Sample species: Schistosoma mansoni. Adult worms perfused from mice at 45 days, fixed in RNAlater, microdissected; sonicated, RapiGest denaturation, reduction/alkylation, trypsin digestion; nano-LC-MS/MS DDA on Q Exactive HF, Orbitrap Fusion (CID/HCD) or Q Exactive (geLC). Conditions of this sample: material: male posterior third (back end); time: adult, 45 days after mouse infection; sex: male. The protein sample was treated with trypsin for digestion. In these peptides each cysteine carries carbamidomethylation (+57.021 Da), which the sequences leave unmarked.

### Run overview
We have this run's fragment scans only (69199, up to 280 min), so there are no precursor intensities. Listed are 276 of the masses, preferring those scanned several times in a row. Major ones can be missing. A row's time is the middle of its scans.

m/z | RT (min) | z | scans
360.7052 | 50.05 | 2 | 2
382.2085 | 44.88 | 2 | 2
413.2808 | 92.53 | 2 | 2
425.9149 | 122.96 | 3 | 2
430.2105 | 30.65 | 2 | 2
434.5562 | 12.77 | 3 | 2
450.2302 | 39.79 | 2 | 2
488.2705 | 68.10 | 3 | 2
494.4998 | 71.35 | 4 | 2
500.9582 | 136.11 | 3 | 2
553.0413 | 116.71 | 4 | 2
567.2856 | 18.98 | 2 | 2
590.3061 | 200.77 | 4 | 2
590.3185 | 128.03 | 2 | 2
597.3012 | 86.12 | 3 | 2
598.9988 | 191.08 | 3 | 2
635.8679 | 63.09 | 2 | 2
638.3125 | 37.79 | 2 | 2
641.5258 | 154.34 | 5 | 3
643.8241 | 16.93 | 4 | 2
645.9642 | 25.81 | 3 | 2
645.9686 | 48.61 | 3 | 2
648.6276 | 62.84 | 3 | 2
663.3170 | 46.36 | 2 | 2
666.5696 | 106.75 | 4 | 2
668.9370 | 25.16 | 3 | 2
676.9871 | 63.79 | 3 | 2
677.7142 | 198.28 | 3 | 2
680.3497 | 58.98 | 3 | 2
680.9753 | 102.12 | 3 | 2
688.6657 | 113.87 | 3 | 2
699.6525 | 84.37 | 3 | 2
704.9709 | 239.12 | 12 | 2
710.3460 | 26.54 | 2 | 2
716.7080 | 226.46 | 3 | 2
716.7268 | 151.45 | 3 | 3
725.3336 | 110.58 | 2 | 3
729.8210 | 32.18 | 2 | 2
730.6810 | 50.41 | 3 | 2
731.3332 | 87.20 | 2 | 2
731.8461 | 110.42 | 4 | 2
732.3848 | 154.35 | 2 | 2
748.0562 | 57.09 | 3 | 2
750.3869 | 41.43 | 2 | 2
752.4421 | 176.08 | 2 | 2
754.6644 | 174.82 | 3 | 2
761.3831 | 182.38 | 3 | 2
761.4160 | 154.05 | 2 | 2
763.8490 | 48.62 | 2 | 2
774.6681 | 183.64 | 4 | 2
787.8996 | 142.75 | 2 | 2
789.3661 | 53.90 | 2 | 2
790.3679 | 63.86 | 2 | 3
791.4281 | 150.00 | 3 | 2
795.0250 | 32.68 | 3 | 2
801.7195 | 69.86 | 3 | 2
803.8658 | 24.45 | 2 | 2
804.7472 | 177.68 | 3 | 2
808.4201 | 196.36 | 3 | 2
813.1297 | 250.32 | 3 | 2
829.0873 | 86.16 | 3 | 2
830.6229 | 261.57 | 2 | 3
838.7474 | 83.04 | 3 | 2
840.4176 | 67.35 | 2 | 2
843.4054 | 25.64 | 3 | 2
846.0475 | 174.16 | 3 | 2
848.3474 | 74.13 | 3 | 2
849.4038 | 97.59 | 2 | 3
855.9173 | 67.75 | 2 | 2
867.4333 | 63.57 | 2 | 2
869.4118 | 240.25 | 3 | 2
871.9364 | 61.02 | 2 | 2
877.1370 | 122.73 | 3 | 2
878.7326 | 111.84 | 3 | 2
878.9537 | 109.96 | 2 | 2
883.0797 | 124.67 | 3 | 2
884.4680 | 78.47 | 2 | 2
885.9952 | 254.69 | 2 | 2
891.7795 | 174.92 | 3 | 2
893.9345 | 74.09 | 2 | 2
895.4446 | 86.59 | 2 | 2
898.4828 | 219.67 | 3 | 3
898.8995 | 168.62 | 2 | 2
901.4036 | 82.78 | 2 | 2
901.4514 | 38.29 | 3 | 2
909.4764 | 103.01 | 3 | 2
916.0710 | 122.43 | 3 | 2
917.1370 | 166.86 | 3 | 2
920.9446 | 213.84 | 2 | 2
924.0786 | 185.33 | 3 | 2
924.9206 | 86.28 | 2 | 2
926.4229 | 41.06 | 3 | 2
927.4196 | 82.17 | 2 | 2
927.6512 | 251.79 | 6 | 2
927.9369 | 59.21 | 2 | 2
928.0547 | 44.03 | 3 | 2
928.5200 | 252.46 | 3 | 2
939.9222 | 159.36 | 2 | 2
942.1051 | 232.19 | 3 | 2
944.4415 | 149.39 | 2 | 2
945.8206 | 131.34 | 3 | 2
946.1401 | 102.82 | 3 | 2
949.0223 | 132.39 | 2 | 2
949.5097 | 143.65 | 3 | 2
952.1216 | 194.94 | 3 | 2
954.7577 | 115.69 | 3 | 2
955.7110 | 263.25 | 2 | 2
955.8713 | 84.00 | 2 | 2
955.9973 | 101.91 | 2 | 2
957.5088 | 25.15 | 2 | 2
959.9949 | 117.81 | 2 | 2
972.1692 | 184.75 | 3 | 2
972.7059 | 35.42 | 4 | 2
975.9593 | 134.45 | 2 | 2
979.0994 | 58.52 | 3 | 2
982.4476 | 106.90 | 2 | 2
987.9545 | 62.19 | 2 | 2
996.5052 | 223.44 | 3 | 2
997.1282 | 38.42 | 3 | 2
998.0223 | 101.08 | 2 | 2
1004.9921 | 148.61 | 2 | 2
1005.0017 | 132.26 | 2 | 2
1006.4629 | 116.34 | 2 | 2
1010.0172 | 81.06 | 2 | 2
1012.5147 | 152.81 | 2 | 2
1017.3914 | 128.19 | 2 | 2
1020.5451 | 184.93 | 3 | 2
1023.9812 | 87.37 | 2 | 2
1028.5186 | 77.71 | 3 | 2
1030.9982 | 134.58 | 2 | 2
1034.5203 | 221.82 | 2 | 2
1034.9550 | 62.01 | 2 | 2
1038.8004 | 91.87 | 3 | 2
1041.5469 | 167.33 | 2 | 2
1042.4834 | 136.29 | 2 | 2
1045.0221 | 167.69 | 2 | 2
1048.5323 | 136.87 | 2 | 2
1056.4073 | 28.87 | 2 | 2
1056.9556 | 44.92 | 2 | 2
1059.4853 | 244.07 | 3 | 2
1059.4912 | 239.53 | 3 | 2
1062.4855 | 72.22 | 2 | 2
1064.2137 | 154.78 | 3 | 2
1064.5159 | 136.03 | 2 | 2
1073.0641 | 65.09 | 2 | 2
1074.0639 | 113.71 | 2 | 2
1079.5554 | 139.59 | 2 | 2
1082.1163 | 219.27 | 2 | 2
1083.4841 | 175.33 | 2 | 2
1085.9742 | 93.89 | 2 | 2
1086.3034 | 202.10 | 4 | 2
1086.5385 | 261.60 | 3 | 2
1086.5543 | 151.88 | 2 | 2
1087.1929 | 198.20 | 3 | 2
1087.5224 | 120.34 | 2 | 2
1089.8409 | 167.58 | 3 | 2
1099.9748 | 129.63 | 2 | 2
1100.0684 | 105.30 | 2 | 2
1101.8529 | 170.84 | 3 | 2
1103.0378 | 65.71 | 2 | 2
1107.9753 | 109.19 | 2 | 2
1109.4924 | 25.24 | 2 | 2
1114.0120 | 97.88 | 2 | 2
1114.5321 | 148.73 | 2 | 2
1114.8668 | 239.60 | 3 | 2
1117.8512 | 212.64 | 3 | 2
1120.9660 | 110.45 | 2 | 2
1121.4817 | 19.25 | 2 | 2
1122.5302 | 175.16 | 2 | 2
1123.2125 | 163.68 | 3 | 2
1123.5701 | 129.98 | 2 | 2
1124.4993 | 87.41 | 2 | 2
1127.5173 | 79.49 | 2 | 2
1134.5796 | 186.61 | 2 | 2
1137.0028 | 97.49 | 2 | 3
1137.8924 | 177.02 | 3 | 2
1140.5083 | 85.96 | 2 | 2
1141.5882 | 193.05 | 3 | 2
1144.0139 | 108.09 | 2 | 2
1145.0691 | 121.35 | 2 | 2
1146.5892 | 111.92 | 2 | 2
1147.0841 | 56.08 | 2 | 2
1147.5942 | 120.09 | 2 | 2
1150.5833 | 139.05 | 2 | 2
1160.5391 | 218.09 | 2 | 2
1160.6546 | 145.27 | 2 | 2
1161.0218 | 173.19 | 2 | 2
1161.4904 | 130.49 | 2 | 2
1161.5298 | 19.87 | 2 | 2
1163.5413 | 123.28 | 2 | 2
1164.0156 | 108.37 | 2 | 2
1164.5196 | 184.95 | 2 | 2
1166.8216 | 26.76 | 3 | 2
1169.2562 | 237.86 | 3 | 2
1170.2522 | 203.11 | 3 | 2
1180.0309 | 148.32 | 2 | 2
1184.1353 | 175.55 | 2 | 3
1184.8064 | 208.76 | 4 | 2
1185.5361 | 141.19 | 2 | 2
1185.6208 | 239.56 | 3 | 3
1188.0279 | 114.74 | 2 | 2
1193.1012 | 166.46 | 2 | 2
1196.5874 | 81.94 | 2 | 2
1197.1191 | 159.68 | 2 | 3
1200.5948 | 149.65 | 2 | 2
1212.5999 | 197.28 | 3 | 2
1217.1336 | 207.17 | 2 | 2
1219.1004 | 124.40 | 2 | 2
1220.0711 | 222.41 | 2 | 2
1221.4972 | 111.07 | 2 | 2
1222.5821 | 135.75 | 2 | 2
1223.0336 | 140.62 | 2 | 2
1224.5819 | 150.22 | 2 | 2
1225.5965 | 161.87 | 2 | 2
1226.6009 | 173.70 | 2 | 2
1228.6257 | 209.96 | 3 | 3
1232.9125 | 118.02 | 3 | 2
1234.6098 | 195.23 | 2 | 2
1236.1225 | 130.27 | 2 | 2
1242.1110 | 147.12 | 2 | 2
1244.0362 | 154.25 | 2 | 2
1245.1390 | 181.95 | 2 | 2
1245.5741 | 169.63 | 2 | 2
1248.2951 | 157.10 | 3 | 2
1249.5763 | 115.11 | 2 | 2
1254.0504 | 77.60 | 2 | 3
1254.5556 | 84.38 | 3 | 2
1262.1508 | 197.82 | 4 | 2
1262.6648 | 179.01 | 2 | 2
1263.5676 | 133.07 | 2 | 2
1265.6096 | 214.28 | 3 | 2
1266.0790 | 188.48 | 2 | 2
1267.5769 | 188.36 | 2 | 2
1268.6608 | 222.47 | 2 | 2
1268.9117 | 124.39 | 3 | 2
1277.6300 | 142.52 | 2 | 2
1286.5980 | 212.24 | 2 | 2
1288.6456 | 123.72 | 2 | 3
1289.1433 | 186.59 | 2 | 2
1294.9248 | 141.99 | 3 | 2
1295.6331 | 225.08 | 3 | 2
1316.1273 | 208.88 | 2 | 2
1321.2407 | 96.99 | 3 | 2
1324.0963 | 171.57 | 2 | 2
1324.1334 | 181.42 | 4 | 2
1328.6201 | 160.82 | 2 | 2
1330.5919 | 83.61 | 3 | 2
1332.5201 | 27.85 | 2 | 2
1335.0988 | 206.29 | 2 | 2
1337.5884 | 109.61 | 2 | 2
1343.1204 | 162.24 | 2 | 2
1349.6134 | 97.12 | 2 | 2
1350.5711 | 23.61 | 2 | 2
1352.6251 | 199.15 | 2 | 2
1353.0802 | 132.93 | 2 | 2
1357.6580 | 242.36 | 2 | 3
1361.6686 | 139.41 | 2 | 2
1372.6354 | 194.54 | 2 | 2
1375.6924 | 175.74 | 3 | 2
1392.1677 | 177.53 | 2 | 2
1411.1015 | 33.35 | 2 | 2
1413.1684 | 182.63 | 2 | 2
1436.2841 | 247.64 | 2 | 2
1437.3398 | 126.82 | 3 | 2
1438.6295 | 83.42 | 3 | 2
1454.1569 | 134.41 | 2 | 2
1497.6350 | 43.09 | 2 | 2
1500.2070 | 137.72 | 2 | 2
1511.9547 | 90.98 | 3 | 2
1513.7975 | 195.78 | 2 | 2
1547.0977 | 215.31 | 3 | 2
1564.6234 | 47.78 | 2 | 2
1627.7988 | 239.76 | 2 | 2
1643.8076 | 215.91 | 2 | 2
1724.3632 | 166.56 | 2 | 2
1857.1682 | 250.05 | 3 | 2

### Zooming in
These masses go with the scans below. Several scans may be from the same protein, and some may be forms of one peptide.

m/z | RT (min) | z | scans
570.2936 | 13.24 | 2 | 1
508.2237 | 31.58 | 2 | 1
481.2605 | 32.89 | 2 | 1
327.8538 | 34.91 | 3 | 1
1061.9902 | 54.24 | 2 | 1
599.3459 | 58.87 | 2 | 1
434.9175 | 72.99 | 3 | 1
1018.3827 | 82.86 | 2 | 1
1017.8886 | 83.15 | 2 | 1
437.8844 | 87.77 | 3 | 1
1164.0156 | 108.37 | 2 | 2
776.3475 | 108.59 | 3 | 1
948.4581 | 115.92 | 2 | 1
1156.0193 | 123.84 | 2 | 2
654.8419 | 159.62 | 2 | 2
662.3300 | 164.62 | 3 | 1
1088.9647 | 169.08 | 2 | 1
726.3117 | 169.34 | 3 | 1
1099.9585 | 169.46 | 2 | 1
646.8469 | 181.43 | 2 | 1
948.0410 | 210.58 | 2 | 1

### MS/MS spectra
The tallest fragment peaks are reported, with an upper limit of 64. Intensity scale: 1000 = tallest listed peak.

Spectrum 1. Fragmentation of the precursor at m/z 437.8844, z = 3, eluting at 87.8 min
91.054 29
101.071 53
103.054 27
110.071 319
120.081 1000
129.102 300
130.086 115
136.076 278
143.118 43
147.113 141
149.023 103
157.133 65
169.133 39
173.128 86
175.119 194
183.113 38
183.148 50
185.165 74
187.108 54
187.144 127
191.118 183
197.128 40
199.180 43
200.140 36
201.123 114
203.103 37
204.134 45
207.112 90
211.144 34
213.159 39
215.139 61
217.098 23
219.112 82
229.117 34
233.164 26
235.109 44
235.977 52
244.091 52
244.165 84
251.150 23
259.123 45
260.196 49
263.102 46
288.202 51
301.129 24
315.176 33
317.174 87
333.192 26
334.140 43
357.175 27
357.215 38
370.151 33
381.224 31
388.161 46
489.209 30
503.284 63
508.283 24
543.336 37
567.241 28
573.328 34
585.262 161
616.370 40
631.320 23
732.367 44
Ion assignments: 147.113: y1 +K; 244.165: y2 +P; 381.224: y3 +H; 191.118: y3++; 631.320: y5 +SY; 732.367: y6 +T; 219.112: b2 +FA; 129.102: y1-H2O; 130.086: y1-NH3; 173.128: internal VT-CO; 183.113: internal VT-H2O; 201.123: internal VT; 235.109: internal FD-CO; 263.102: internal FD; 301.129: internal YH; 334.140: internal AFD; 370.151: internal SYH-H2O; 388.161: internal SYH; 489.209: internal TSYH; 110.071: H immonium; 120.081: F immonium; 136.076: Y immonium
ID: FAFDVTSYHPK, 99%
Protein: Calpain catalytic domain-containing protein (A0A5K4F2L7)

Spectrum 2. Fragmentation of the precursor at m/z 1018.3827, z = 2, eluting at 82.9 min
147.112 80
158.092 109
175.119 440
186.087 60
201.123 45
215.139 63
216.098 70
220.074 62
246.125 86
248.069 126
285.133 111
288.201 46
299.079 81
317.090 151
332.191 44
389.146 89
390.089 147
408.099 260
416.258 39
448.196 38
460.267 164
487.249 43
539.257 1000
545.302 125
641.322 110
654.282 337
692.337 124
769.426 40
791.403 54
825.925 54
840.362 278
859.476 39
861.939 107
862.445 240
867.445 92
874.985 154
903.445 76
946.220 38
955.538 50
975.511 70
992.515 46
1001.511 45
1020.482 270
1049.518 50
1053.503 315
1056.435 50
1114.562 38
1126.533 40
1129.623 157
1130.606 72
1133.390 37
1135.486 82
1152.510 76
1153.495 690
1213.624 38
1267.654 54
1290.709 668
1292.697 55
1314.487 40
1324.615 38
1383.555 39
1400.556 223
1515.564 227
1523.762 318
Ion assignments: 175.119: y1 +R; 539.257: y4 +SYN; 654.282: y5 +N(deam); 840.362: y6 +W; 1056.435: y8 +SE; 1153.495: y9 +P; 1400.556: y11 +SC; 1515.564: y12 +D; 248.069: b2 +CS; 408.099: b3 +C; 158.092: y1-NH3; 1135.486: y9-H2O; 390.089: b3-H2O; 220.074: a2; 389.146: internal CLD
ID: CSCLDSCPSEWN(deam)SYNR, 90%; CSCLDSCPSEWNSYN(deam)R, 10%
Protein: SPARC_Ca_bdg domain-containing protein (A0A3Q0KSU7)

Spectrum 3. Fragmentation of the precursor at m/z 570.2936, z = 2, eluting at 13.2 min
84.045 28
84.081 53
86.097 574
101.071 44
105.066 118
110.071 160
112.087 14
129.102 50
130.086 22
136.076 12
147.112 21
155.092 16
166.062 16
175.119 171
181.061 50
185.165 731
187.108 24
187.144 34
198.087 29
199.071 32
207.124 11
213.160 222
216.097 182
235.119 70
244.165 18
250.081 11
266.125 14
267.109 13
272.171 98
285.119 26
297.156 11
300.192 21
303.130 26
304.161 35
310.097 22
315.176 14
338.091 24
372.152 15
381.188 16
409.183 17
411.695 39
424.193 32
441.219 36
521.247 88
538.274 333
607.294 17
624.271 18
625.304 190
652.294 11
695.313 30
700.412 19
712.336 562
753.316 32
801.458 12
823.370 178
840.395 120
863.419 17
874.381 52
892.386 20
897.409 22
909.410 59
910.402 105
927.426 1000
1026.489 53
Ion assignments: 175.119: y1 +R; 304.161: y2 +E; 441.219: y3 +H; 538.274: y4 +P; 625.304: y5 +S; 712.336: y6 +S; 840.395: y7 +Q; 927.426: y8 +S; 1026.489: y9 +V; 213.160: b2 +LV; 300.192: b3 +S; 424.193: y3-NH3; 521.247: y4-NH3; 607.294: y5-H2O; 695.313: y6-NH3; 823.370: y7-NH3; 411.695: y7-H2O++; 909.410: y8-H2O; 910.402: y8-NH3; 185.165: a2; 187.108: internal VS; 198.087: internal SQ-H2O; 207.124: internal PH-CO; 216.097: internal SQ; 235.119: internal PH; 267.109: internal HE; 285.119: internal SQS-H2O; 303.130: internal SQS; 409.183: internal SSPH; 84.045: E-H2O immonium; 86.097: L/I immonium; 101.071: Q immonium; 110.071: H immonium; 112.087: R-NH3 immonium
ID: LVSQSSPHER, 99%
Protein: SPARC_Ca_bdg domain-containing protein (A0A3Q0KSU7)

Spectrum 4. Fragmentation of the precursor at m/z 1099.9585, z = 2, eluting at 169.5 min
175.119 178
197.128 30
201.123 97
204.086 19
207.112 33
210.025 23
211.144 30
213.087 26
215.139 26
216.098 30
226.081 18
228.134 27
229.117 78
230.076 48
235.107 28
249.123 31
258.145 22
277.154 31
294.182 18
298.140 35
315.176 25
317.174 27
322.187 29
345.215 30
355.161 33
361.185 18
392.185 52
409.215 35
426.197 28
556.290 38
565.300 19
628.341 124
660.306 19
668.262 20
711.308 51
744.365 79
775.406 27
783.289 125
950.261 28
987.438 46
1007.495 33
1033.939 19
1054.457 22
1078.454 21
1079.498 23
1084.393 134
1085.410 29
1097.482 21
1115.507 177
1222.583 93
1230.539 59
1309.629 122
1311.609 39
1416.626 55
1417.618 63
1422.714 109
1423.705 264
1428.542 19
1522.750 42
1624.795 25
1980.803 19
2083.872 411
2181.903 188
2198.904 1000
Ion assignments: 175.119: y1 +R; 322.187: y2 +F; 409.215: y3 +S; 556.290: y4 +F; 744.365: y6 +ST; 987.438: y8 +NE; 1115.507: y9 +Q; 1230.539: y10 +D; 1416.626: y11 +W; 2083.872: y17; 229.117: b2 +DL; 783.289: b7; 1084.393: b9 +WD; 392.185: y3-NH3; 1097.482: y9-H2O; 1033.939: y17-NH3++; 298.140: b3-H2O; 355.161: b4-H2O; 201.123: a2; 2198.904: precursor; 258.145: internal LSG; 1417.618: y11 iso1
ID: DLSGLCDWDQNESTFSFR, carrying a sodium ion in place of a proton (+21.982 Da) at an undetermined site, 90%
Protein: SPARC_Ca_bdg domain-containing protein (A0A3Q0KSU7)

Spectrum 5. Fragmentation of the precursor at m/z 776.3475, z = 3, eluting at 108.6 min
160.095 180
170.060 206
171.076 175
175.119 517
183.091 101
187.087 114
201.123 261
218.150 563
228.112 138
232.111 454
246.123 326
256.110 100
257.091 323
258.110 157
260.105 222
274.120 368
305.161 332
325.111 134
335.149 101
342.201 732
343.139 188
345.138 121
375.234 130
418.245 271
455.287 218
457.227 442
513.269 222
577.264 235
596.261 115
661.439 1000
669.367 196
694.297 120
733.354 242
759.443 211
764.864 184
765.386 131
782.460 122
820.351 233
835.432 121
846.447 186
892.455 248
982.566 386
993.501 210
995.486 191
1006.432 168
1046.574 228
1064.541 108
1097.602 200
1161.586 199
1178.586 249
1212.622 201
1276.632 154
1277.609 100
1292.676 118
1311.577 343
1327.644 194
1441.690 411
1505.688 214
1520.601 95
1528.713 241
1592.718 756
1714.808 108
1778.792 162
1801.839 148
Ion assignments: 218.150: y2 +AK; 577.264: y5 +PM(ox)D; 733.354: y6 +R; 846.447: y7 +L; 1046.574: y9 +SL; 1161.586: y10 +D; 1276.632: y11 +D; 1505.688: y13 +ND; 1592.718: y14 +S; 1778.792: y15 +W; 274.120: b2 +WS; 201.123: y2-NH3; 513.269: y5-CH4SO; 669.367: y6-CH4SO; 982.566: y9-CH4SO; 1212.622: y11-CH4SO; 1327.644: y12-CH4SO; 1441.690: y13-CH4SO; 1528.713: y14-CH4SO; 1714.808: y15-CH4SO; 1801.839: y16-CH4SO; 256.110: b2-H2O; 343.139: b3-H2O; 246.123: a2
ID: WSSTSWSNDDDSLLRPM(ox)DAK, 99%
Protein: SPARC_Ca_bdg domain-containing protein (A0A3Q0KSU7)

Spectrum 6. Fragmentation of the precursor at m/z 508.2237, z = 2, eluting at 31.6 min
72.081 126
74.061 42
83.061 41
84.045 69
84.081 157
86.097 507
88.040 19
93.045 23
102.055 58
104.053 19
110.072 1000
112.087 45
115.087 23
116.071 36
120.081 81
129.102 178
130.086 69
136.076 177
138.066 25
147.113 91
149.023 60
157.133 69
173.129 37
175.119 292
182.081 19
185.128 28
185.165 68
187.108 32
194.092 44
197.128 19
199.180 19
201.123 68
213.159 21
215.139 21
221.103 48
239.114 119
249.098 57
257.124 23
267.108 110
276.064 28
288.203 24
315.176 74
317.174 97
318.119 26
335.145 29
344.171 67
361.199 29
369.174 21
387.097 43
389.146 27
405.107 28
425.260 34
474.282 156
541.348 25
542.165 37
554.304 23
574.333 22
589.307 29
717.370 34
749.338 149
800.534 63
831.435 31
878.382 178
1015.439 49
Ion assignments: 175.119: y1 +R; 361.199: y2 +W; 474.282: y3 +L; 589.307: y4 +D; 749.338: y5 +C; 878.382: y6 +E; 267.108: b2 +HE; 542.165: b4 +CD; 344.171: y2-NH3; 249.098: b2-H2O; 239.114: a2; 1015.439: precursor; 276.064: internal CD; 387.097: internal ECD-H2O; 389.146: internal CDL; 405.107: internal ECD; 84.045: E-H2O immonium; 86.097: L/I immonium; 88.040: D immonium; 102.055: E immonium; 110.072: H immonium; 112.087: R-NH3 immonium
ID: HECDLWR, 99%
Protein: SPARC_Ca_bdg domain-containing protein (A0A3Q0KSU7)

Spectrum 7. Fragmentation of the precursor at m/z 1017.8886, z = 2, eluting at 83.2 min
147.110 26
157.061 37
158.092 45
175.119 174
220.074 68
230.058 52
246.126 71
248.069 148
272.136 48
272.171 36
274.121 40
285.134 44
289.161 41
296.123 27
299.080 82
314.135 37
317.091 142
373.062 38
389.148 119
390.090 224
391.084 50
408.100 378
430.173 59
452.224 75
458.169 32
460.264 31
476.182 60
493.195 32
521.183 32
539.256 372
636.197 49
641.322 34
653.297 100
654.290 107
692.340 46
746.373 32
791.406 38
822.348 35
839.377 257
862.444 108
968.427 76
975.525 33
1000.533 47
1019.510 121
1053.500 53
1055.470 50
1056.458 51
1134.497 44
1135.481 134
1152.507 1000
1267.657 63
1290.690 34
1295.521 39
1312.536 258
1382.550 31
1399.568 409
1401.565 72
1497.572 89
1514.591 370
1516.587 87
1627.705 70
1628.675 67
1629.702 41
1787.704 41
Against scan 2, the neutral mass is about 0.99 Da lighter. Shared peaks include scan 2's b2, b3, y1 and y4. Shifted by that mass: scan 2's y5 to 653.297, y6 to 839.377, y9 to 1152.507, y11 to 1399.568, y12 to 1514.591.
Ion assignments: 175.119: y1 +R; 289.161: y2 +N; 452.224: y3 +Y; 539.256: y4 +S; 653.297: y5 +N; 839.377: y6 +W; 968.427: y7 +E; 1152.507: y9 +PS; 1312.536: y10 +C; 1399.568: y11 +S; 1514.591: y12 +D; 1787.704: y14 +CL; 248.069: b2 +CS; 408.100: b3 +C; 521.183: b4 +L; 158.092: y1-NH3; 272.136: y2-NH3; 822.348: y6-NH3; 1134.497: y9-H2O; 1135.481: y9-NH3; 1295.521: y10-NH3; 1382.550: y11-NH3; 1497.572: y12-NH3; 230.058: b2-H2O; 390.090: b3-H2O; 220.074: a2; 246.126: internal CL-CO; 274.121: internal CL; 296.123: internal PSE-H2O; 314.135: internal PSE; 389.148: internal CLD; 430.173: internal EWN; 476.182: internal SCLD
ID: CSCLDSCPSEWNSYNR, 99%
Protein: SPARC_Ca_bdg domain-containing protein (A0A3Q0KSU7)

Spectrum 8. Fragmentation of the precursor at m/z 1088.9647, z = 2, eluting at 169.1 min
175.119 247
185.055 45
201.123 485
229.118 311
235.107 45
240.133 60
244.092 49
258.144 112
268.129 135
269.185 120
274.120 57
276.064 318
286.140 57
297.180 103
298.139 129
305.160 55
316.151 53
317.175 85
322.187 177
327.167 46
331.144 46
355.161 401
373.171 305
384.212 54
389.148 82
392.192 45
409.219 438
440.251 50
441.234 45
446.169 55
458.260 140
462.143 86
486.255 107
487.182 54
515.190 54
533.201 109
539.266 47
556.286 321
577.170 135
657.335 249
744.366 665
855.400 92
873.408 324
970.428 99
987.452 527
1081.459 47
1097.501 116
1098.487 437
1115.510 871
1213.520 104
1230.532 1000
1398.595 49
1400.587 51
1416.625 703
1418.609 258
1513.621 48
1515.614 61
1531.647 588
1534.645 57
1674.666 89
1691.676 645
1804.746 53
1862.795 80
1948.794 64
Compared with scan 4, the neutral mass is about 21.99 Da lighter. Shared peaks include scan 4's y2, y3, y4, y6, y8, y9, y10 and y11.
Ion assignments: 175.119: y1 +R; 322.187: y2 +F; 409.219: y3 +S; 556.286: y4 +F; 657.335: y5 +T; 744.366: y6 +S; 873.408: y7 +E; 987.452: y8 +N; 1115.510: y9 +Q; 1230.532: y10 +D; 1416.625: y11 +W; 1531.647: y12 +D; 1691.676: y13 +C; 1804.746: y14 +L; 1948.794: y16 +SG; 229.118: b2 +DL; 316.151: b3 +S; 373.171: b4 +G; 486.255: b5 +L; 305.160: y2-NH3; 392.192: y3-NH3; 539.266: y4-NH3; 855.400: y7-H2O; 970.428: y8-NH3; 1097.501: y9-H2O; 1098.487: y9-NH3; 1213.520: y10-NH3; 1398.595: y11-H2O; 1513.621: y12-H2O; 298.139: b3-H2O; 355.161: b4-H2O; 201.123: a2; 458.260: a5; 235.107: internal FS; 240.133: internal LSG-H2O; 244.092: internal DQ; 258.144: internal LSG; 274.120: internal LC; 276.064: internal CD; 331.144: internal GLC; 389.148: internal LCD; 446.169: internal GLCD; 462.143: internal CDW; 577.170: internal CDWD
ID: DLSGLCDWDQNESTFSFR, 99%
Protein: SPARC_Ca_bdg domain-containing protein (A0A3Q0KSU7)

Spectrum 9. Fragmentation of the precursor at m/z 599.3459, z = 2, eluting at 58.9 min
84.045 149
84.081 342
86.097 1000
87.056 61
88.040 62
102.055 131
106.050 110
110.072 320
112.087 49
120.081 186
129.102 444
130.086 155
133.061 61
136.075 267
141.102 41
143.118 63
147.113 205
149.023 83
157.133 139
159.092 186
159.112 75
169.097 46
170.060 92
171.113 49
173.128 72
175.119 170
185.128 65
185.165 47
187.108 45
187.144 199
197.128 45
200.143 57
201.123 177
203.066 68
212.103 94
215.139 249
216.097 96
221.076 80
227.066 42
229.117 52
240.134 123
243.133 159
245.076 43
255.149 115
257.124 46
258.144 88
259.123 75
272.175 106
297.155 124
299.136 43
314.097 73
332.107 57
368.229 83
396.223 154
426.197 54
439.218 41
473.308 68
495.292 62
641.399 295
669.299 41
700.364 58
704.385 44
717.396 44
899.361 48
Ion assignments: 147.113: y1 +K; 473.308: y5; 641.399: y7 +PA; 243.133: b2 +IE; 129.102: y1-H2O; 130.086: y1-NH3; 426.197: b4-H2O; 215.139: a2; 240.134: internal PAA; 297.155: internal PAAG; 396.223: internal PAAGV; 495.292: internal PAAGVV; 84.045: E-H2O immonium; 84.081: K-NH3 immonium; 86.097: L/I immonium; 87.056: N immonium; 102.055: E immonium
ID: IENSIPAAGVVK, 90%
Protein: U2 small nuclear ribonucleoprotein A' (G4V7P9)

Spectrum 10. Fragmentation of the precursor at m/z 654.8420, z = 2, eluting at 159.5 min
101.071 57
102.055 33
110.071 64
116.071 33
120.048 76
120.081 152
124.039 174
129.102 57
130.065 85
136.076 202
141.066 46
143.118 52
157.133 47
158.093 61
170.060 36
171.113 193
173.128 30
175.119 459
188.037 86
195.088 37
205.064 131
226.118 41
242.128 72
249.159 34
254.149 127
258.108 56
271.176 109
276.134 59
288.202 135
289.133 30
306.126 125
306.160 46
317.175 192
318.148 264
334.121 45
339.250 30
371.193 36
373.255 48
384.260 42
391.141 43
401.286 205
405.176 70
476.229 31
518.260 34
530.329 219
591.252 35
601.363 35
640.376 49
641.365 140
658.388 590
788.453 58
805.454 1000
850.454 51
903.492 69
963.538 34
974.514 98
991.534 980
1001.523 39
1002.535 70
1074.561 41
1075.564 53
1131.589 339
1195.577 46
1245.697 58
Ion assignments: 175.119: y1 +R; 288.202: y2 +L; 401.286: y3 +L; 530.329: y4 +E; 658.388: y5 +Q; 805.454: y6 +F; 991.534: y7 +W; 171.113: b2 +LG; 318.148: b3 +M(ox); 158.093: y1-NH3; 271.176: y2-NH3; 384.260: y3-NH3; 640.376: y5-H2O; 641.365: y5-NH3; 974.514: y7-NH3; 1131.589: y9-CH4SO; 254.149: b3-CH4SO; 143.118: a2; 205.064: internal GM(ox); 258.108: internal QE; 276.134: internal FQ; 306.126: internal M(ox)W-CO; 334.121: internal M(ox)W; 371.193: internal QEL; 391.141: internal GM(ox)W; 405.176: internal FQE; 518.260: internal FQEL; 591.252: internal WFQE; 101.071: Q immonium; 102.055: E immonium; 120.081: F immonium
ID: LGM(ox)WFQELLR, 99%
Protein: SPARC_Ca_bdg domain-containing protein (A0A3Q0KSU7)

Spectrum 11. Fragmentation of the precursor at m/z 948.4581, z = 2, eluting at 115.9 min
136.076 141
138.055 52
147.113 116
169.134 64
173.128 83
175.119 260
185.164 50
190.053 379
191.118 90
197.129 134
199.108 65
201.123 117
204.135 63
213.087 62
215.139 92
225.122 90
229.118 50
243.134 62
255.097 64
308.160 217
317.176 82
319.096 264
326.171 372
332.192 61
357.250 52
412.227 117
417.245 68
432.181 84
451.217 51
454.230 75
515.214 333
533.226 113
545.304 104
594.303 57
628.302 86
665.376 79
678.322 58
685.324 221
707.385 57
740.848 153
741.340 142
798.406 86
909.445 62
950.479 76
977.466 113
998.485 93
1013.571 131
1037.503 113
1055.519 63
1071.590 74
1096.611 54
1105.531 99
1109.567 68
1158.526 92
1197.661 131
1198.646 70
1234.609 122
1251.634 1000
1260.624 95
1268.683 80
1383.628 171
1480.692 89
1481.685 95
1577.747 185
Ion assignments: 175.119: y1 +R; 417.245: y3 +LE; 545.304: y4 +Q; 1013.571: y8; 1096.611: y9-CH4SO; 1197.661: y10-CH4SO; 191.118: a2
ID: AFEDTATM(ox)NQLIQLER, 90%
Protein: Nop domain-containing protein (A0A5K4F2Q5)

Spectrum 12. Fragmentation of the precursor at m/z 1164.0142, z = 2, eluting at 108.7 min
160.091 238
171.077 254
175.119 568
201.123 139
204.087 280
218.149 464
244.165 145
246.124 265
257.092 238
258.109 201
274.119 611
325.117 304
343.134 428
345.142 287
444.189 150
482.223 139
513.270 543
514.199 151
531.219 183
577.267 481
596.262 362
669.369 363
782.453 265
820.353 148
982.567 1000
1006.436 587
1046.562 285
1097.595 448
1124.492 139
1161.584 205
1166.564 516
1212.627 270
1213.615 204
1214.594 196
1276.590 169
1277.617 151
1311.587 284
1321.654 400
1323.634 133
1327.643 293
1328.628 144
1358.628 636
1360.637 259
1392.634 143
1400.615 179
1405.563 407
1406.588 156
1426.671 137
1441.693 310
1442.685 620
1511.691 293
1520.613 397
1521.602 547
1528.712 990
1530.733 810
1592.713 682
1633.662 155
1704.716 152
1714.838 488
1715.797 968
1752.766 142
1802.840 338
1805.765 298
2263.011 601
The same neutral mass as scan 5, in a different charge state and at about the same time. The peaks in common include scan 5's b2, y2, y5, y9, y10 and y14.
Ion assignments: 218.149: y2 +AK; 577.267: y5 +PM(ox)D; 1046.562: y9; 1161.584: y10 +D; 1592.713: y14; 274.119: b2 +WS; 201.123: y2-NH3; 669.369: y6-CH4SO; 782.453: y7-CH4SO; 982.567: y9-CH4SO; 1097.595: y10-CH4SO; 1327.643: y12-CH4SO; 1441.693: y13-CH4SO; 1528.712: y14-CH4SO; 343.134: b3-H2O; 444.189: b4-H2O; 531.219: b5-H2O; 246.124: a2
ID: WSSTSWSNDDDSLLRPM(ox)DAK, 90%
Protein: SPARC_Ca_bdg domain-containing protein (A0A3Q0KSU7)

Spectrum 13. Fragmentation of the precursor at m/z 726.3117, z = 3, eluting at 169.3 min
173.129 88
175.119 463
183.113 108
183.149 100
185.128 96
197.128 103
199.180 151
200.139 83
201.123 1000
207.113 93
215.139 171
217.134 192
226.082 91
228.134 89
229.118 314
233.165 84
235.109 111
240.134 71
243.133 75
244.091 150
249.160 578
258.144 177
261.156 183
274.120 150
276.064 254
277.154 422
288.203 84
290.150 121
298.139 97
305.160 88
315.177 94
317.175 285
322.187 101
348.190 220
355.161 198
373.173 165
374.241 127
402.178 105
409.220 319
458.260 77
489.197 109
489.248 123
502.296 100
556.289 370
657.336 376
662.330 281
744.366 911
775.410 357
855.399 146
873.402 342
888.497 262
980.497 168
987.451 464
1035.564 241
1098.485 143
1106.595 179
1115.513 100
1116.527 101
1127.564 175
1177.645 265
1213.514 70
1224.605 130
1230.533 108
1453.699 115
Same neutral mass as scan 8, in a different charge state and at about the same time. The peaks in common include that scan's y3, y4, y5, y6, y7, y8, y9 and y10.
Ion assignments: 175.119: y1 +R; 322.187: y2 +F; 409.220: y3 +S; 556.289: y4 +F; 657.336: y5 +T; 744.366: y6 +S; 873.402: y7 +E; 987.451: y8 +N; 1115.513: y9 +Q; 1230.533: y10 +D; 229.118: b2 +DL; 373.173: b4 +SG; 305.160: y2-NH3; 855.399: y7-H2O; 1098.485: y9-NH3; 1213.514: y10-NH3; 298.139: b3-H2O; 355.161: b4-H2O; 201.123: a2; 207.113: internal FS-CO; 235.109: internal FS; 240.134: internal LSG-H2O; 244.091: internal DQ; 258.144: internal LSG; 274.120: internal LC; 276.064: internal CD
ID: DLSGLCDWDQNESTFSFR, 99%
Protein: SPARC_Ca_bdg domain-containing protein (A0A3Q0KSU7)

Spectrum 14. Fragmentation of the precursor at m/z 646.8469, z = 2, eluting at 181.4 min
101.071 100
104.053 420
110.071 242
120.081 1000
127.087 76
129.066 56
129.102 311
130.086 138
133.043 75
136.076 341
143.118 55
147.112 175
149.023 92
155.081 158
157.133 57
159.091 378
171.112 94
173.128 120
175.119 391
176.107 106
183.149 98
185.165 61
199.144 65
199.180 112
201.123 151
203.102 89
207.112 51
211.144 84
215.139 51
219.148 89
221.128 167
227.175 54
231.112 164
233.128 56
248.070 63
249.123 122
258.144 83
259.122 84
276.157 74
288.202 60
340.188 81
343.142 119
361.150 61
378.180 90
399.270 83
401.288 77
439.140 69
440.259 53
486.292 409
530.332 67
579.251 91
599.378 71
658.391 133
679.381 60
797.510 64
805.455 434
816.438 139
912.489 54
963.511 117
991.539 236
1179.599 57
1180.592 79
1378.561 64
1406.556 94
Compared with scan 10, this peptide measures about 15.99 Da lighter. Recurring here: scan 10's b2, y1, y2, y3, y4, y5, y6 and y7.
Ion assignments: 175.119: y1 +R; 288.202: y2 +L; 401.288: y3 +L; 530.332: y4 +E; 658.391: y5 +Q; 805.455: y6 +F; 991.539: y7 +W; 1179.599: y9 +GM; 171.112: b2 +LG; 143.118: a2; 101.071: Q immonium; 104.053: M immonium; 120.081: F immonium; 159.091: W immonium; 1180.592: y9 iso1
ID: LGMWFQELLR, 99%
Protein: SPARC_Ca_bdg domain-containing protein (A0A3Q0KSU7)

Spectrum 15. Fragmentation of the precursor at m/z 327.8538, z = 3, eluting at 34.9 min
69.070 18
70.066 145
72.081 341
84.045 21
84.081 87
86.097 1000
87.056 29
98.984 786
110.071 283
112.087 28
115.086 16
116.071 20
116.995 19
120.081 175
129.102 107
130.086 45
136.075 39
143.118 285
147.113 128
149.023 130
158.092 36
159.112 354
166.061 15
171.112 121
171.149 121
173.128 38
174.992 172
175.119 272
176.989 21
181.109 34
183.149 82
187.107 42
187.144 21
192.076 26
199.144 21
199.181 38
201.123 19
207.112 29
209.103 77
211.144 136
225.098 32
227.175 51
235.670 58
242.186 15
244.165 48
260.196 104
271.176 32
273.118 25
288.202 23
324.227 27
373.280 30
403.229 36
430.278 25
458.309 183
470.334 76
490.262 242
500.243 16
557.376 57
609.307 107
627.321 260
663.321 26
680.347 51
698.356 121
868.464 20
Ion assignments: 175.119: y1 +R; 403.229: y3 +LD; 490.262: y4 +S; 627.321: y5 +H; 698.356: y6 +A; 868.464: y8 +GL; 171.112: b2 +LG; 158.092: y1-NH3; 273.118: y2-NH3; 609.307: y5-H2O; 680.347: y6-H2O; 143.118: a2; 173.128: internal SL-CO; 181.109: internal AH-CO; 201.123: internal SL; 209.103: internal AH; 225.098: internal HS; 86.097: L/I immonium; 110.071: H immonium; 112.087: R-NH3 immonium
ID: LGLAHSLDR, 99%
Protein: Nop domain-containing protein (A0A5K4F2Q5)

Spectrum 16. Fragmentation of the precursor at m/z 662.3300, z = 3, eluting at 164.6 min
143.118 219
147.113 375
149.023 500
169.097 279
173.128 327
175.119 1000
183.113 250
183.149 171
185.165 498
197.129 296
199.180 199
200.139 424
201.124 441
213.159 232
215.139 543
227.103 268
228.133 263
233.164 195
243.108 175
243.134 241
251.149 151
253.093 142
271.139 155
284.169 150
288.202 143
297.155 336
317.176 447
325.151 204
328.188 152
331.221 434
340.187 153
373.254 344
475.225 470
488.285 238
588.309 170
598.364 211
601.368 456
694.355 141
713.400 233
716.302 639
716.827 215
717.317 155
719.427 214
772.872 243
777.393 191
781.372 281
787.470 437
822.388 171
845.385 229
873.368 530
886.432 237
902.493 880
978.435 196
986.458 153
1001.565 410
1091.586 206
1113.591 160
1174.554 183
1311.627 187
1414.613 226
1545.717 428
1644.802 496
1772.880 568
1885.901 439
Ion assignments: 175.119: y1 +R; 331.221: y2 +R; 772.872: y11++; 886.432: y14++ +GAV; 1885.901: y15 +N; 271.139: b3 +VNG; 978.435: y7-NH3; 1414.613: y10-NH3; 325.151: b4-NH3
ID: VNGAVISYWFCELDRR, 90%
Protein: SPARC_Ca_bdg domain-containing protein (A0A3Q0KSU7)

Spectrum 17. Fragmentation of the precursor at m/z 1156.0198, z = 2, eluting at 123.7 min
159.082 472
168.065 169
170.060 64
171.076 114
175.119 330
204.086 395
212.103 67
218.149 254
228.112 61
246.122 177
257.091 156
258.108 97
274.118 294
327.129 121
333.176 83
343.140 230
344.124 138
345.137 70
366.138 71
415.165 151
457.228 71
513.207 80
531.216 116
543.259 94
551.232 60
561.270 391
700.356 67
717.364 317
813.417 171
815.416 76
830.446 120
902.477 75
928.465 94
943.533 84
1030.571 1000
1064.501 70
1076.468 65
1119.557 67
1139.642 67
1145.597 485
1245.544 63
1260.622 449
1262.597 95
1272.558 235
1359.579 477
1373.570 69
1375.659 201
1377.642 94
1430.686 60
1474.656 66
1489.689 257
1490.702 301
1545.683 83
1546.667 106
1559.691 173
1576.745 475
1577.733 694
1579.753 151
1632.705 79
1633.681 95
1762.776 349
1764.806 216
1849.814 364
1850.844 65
Compared with scan 12, this peptide measures about 15.99 Da lighter. Recurring here: scan 12's b2 and y2. Moved by the same mass: scan 12's y5 to 561.270, y9 to 1030.571, y10 to 1145.597, y14 to 1576.745.
Ion assignments: 218.149: y2 +AK; 333.176: y3 +D; 561.270: y5 +PM; 717.364: y6 +R; 830.446: y7 +L; 943.533: y8 +L; 1030.571: y9 +S; 1145.597: y10 +D; 1260.622: y11 +D; 1375.659: y12 +D; 1489.689: y13 +N; 1576.745: y14 +S; 1762.776: y15 +W; 1849.814: y16 +S; 274.118: b2 +WS; 543.259: y5-H2O; 813.417: y7-NH3; 1559.691: y14-NH3; 343.140: b3-H2O; 531.216: b5-H2O; 246.122: a2; 344.124: internal PMD; 415.165: internal PMDA; 1490.702: y13 iso1
ID: WSSTSWSNDDDSLLRPMDAK, 99%
Protein: SPARC_Ca_bdg domain-containing protein (A0A3Q0KSU7)

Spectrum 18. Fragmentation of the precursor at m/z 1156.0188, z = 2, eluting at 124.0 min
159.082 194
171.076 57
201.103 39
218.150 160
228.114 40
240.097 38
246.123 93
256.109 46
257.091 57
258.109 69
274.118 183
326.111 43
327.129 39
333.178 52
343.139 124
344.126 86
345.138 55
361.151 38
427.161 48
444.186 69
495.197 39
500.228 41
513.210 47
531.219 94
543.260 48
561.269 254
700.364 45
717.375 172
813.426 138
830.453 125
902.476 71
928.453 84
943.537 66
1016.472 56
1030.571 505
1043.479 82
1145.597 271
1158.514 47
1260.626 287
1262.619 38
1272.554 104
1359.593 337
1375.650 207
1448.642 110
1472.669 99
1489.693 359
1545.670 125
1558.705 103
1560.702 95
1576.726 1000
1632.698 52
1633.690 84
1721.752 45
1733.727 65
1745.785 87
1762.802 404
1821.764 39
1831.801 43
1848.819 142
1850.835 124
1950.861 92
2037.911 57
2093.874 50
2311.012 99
Same precursor as scan 17 and at about the same time. Recurring here: that scan's y8, y9, y10, y11, y12, y13, y14 and y15.
Ion assignments: 218.150: y2 +AK; 333.178: y3 +D; 561.269: y5 +PM; 717.375: y6 +R; 830.453: y7 +L; 943.537: y8 +L; 1030.571: y9 +S; 1145.597: y10 +D; 1260.626: y11 +D; 1375.650: y12 +D; 1489.693: y13 +N; 1576.726: y14 +S; 1762.802: y15 +W; 2037.911: y18 +STS; 274.118: b2 +WS; 361.151: b3 +S; 2093.874: b18; 543.260: y5-H2O; 813.426: y7-NH3; 1472.669: y13-NH3; 1558.705: y14-H2O; 1745.785: y15-NH3; 256.109: b2-H2O; 343.139: b3-H2O; 444.186: b4-H2O; 531.219: b5-H2O; 1733.727: b15-NH3; 246.123: a2; 2311.012: precursor; 344.126: internal PMD; 500.228: internal RPMD
ID: WSSTSWSNDDDSLLRPMDAK, 99%
Protein: SPARC_Ca_bdg domain-containing protein (A0A3Q0KSU7)

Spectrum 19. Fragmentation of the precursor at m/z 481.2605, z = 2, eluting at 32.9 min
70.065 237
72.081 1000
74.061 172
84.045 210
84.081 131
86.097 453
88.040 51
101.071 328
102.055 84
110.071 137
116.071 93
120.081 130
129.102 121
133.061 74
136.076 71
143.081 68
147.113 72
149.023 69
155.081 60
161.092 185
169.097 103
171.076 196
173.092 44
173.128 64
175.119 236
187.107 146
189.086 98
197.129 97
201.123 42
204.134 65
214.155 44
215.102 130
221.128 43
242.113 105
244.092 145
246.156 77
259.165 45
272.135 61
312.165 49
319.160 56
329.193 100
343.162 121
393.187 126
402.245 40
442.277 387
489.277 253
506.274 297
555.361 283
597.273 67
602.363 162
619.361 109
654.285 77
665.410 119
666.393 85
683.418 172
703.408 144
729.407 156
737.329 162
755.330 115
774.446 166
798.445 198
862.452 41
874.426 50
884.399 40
Ion assignments: 175.119: y1 +R; 246.156: y2 +A; 393.187: y3 +M(ox); 506.274: y4 +I; 619.361: y5 +I; 862.452: y7 +DQ; 215.102: b2 +VD; 343.162: b3 +Q; 329.193: y3-CH4SO; 442.277: y4-CH4SO; 555.361: y5-CH4SO; 683.418: y6-CH4SO; 798.445: y7-CH4SO; 187.107: a2; 72.081: V immonium; 84.045: Q-NH3 immonium; 86.097: L/I immonium; 88.040: D immonium; 101.071: Q immonium
ID: VDQIIM(ox)AR, 90%
Probable second peptide in the scan: TSATLSINR/2 at m/z 481.77, with 189.086: b2; 402.245: y3; 489.277: y4; 602.363: y5; 703.408: y6; 774.446: y7

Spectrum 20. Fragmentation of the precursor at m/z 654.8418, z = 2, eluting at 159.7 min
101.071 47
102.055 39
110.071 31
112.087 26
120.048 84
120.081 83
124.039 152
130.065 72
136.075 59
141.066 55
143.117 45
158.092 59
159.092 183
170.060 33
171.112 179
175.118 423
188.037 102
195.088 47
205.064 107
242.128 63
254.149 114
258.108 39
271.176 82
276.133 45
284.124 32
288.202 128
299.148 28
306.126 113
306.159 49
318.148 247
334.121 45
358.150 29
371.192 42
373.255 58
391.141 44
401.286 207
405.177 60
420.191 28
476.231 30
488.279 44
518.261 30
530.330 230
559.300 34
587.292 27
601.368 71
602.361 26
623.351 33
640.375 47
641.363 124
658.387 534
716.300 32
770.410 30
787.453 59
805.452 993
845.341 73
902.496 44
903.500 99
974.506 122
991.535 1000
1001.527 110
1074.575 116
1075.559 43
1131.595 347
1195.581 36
Same precursor as scan 10 and at about the same time. Recurring here: that scan's b3, y1, y2, y3, y4, y5, y6 and y7.
Ion assignments: 175.118: y1 +R; 288.202: y2 +L; 401.286: y3 +L; 530.330: y4 +E; 658.387: y5 +Q; 805.452: y6 +F; 991.535: y7 +W; 1195.581: y9 +GM(ox); 171.112: b2 +LG; 318.148: b3 +M(ox); 158.092: y1-NH3; 271.176: y2-NH3; 640.375: y5-H2O; 641.363: y5-NH3; 974.506: y7-NH3; 1074.575: y8-CH4SO; 1131.595: y9-CH4SO; 254.149: b3-CH4SO; 587.292: b5-CH4SO; 143.117: a2; 205.064: internal GM(ox); 258.108: internal QE; 276.133: internal FQ; 306.126: internal M(ox)W-CO; 334.121: internal M(ox)W; 371.192: internal QEL; 391.141: internal GM(ox)W; 405.177: internal FQE; 518.261: internal FQEL; 101.071: Q immonium; 102.055: E immonium; 112.087: R-NH3 immonium; 120.081: F immonium; 159.092: W immonium
ID: LGM(ox)WFQELLR, 99%
Protein: SPARC_Ca_bdg domain-containing protein (A0A3Q0KSU7)

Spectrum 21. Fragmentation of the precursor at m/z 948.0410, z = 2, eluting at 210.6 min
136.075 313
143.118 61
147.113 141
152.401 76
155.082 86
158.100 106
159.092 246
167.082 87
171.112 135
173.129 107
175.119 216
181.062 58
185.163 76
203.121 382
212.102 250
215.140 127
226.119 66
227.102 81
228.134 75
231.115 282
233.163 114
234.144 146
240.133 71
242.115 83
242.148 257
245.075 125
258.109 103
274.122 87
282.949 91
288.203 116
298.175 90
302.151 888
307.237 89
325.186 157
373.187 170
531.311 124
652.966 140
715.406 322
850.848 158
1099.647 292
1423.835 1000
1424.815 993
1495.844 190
Ion assignments: 175.119: y1 +R; 715.406: y7; 1099.647: y11; 1423.835: y14 +PNL; 231.115: b2 +MV; 302.151: b3 +A; 203.121: a2; 242.148: internal AVA; 325.186: internal PNL
ID: MVAVAPNLTALVGELLGAR, 90%
Protein: Nop domain-containing protein (A0A5K4F2Q5)

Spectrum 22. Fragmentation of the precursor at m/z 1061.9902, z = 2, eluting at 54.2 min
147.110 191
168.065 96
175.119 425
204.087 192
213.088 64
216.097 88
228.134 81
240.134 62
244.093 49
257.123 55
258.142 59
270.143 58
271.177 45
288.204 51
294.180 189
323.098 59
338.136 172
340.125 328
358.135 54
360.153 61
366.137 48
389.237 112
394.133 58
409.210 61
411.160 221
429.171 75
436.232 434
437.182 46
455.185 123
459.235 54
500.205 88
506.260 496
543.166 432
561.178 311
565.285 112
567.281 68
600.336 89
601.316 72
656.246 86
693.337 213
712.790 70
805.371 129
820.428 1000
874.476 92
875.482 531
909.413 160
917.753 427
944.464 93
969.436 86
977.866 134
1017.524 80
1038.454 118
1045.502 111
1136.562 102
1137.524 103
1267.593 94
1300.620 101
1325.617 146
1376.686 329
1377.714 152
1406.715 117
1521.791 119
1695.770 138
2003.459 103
Ion assignments: 147.110: y1 +K; 565.285: y5; 693.337: y6 +Q; 909.413: y8 +TD; 1038.454: y9 +E; 1137.524: y10 +V; 1325.617: y12 +TS; 244.093: b2 +EN; 358.135: b3 +N; 429.171: b4 +A; 500.205: b5 +A; 340.125: b3-H2O; 411.160: b4-H2O; 969.436: b10-NH3; 216.097: a2; 257.123: internal NAA
ID: ENNAAALNTSVETDQTESTK, 98%
Protein: U2 small nuclear ribonucleoprotein A' (G4V7P9)

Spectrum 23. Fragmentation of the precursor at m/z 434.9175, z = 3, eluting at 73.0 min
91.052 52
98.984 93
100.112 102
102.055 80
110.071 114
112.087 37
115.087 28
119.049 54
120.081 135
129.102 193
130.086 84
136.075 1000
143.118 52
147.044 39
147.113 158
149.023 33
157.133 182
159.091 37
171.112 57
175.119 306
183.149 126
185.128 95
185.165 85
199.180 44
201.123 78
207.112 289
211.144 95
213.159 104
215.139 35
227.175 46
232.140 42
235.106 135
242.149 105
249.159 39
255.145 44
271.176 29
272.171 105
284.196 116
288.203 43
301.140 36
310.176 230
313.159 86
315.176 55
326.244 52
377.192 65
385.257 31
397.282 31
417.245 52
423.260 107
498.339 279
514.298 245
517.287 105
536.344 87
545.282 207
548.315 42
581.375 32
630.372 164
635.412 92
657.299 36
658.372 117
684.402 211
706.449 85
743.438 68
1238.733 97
Ion assignments: 175.119: y1 +R; 272.171: y2 +P; 385.257: y3 +I; 548.315: y4 +Y; 255.145: y2-NH3; 536.344: b5-NH3; 112.087: R-NH3 immonium; 136.075: Y immonium
ID: KPLLTSDYIPR, 85%; RYGPALM(ox)PILR, 10%
Protein: Calpain catalytic domain-containing protein (A0A5K4F2L7)

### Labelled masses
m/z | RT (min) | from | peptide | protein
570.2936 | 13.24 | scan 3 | LVSQSSPHER | SPARC_Ca_bdg domain-containing protein (A0A3Q0KSU7)
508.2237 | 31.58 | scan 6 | HECDLWR | SPARC_Ca_bdg domain-containing protein (A0A3Q0KSU7)
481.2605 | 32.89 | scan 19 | VDQIIM(ox)AR | -
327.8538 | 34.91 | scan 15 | LGLAHSLDR | Nop domain-containing protein (A0A5K4F2Q5)
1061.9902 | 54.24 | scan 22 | ENNAAALNTSVETDQTESTK | U2 small nuclear ribonucleoprotein A' (G4V7P9)
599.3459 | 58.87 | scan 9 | IENSIPAAGVVK | U2 small nuclear ribonucleoprotein A' (G4V7P9)
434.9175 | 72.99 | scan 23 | KPLLTSDYIPR | Calpain catalytic domain-containing protein (A0A5K4F2L7)
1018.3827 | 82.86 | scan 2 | CSCLDSCPSEWN(deam)SYNR (site uncertain) | SPARC_Ca_bdg domain-containing protein (A0A3Q0KSU7)
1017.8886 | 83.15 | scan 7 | CSCLDSCPSEWNSYNR | SPARC_Ca_bdg domain-containing protein (A0A3Q0KSU7)
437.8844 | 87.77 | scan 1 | FAFDVTSYHPK | Calpain catalytic domain-containing protein (A0A5K4F2L7)
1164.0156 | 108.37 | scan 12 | WSSTSWSNDDDSLLRPM(ox)DAK | SPARC_Ca_bdg domain-containing protein (A0A3Q0KSU7)
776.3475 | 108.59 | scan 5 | WSSTSWSNDDDSLLRPM(ox)DAK | SPARC_Ca_bdg domain-containing protein (A0A3Q0KSU7)
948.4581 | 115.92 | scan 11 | AFEDTATM(ox)NQLIQLER | Nop domain-containing protein (A0A5K4F2Q5)
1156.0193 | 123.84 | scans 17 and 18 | WSSTSWSNDDDSLLRPMDAK | SPARC_Ca_bdg domain-containing protein (A0A3Q0KSU7)
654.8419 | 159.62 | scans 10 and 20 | LGM(ox)WFQELLR | SPARC_Ca_bdg domain-containing protein (A0A3Q0KSU7)
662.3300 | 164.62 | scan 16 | VNGAVISYWFCELDRR | SPARC_Ca_bdg domain-containing protein (A0A3Q0KSU7)
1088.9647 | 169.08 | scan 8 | DLSGLCDWDQNESTFSFR | SPARC_Ca_bdg domain-containing protein (A0A3Q0KSU7)
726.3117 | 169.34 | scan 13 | DLSGLCDWDQNESTFSFR | SPARC_Ca_bdg domain-containing protein (A0A3Q0KSU7)
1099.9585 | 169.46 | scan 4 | DLSGLCDWDQNESTFSFR, carrying a sodium ion in place of a proton (+21.982 Da) at an undetermined site | SPARC_Ca_bdg domain-containing protein (A0A3Q0KSU7)
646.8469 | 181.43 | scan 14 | LGMWFQELLR | SPARC_Ca_bdg domain-containing protein (A0A3Q0KSU7)
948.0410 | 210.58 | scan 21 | MVAVAPNLTALVGELLGAR | Nop domain-containing protein (A0A5K4F2Q5)

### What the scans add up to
- Scans 1 and 23: 2 peptides of Calpain catalytic domain-containing protein (A0A5K4F2L7). These scans cover residues 553-563 and 773-783 of its 803 residues.
- Scans 2, 3, 4, 5, 6, 7, 8, 10, 12, 13, 14, 16, 17, 18 and 20: 7 peptides of SPARC_Ca_bdg domain-containing protein (A0A3Q0KSU7). These scans cover residues 50-65, 76-82, 118-145, 148-167 and 175-200 of its 260 residues.
- Scans 9 and 22: 2 peptides of U2 small nuclear ribonucleoprotein A' (G4V7P9). These scans cover residues 187-198 and 233-252 of its 335 residues.
- Scans 11, 15 and 21: 3 peptides of Nop domain-containing protein (A0A5K4F2Q5). These scans cover residues 31-46, 142-150 and 280-298 of its 432 residues.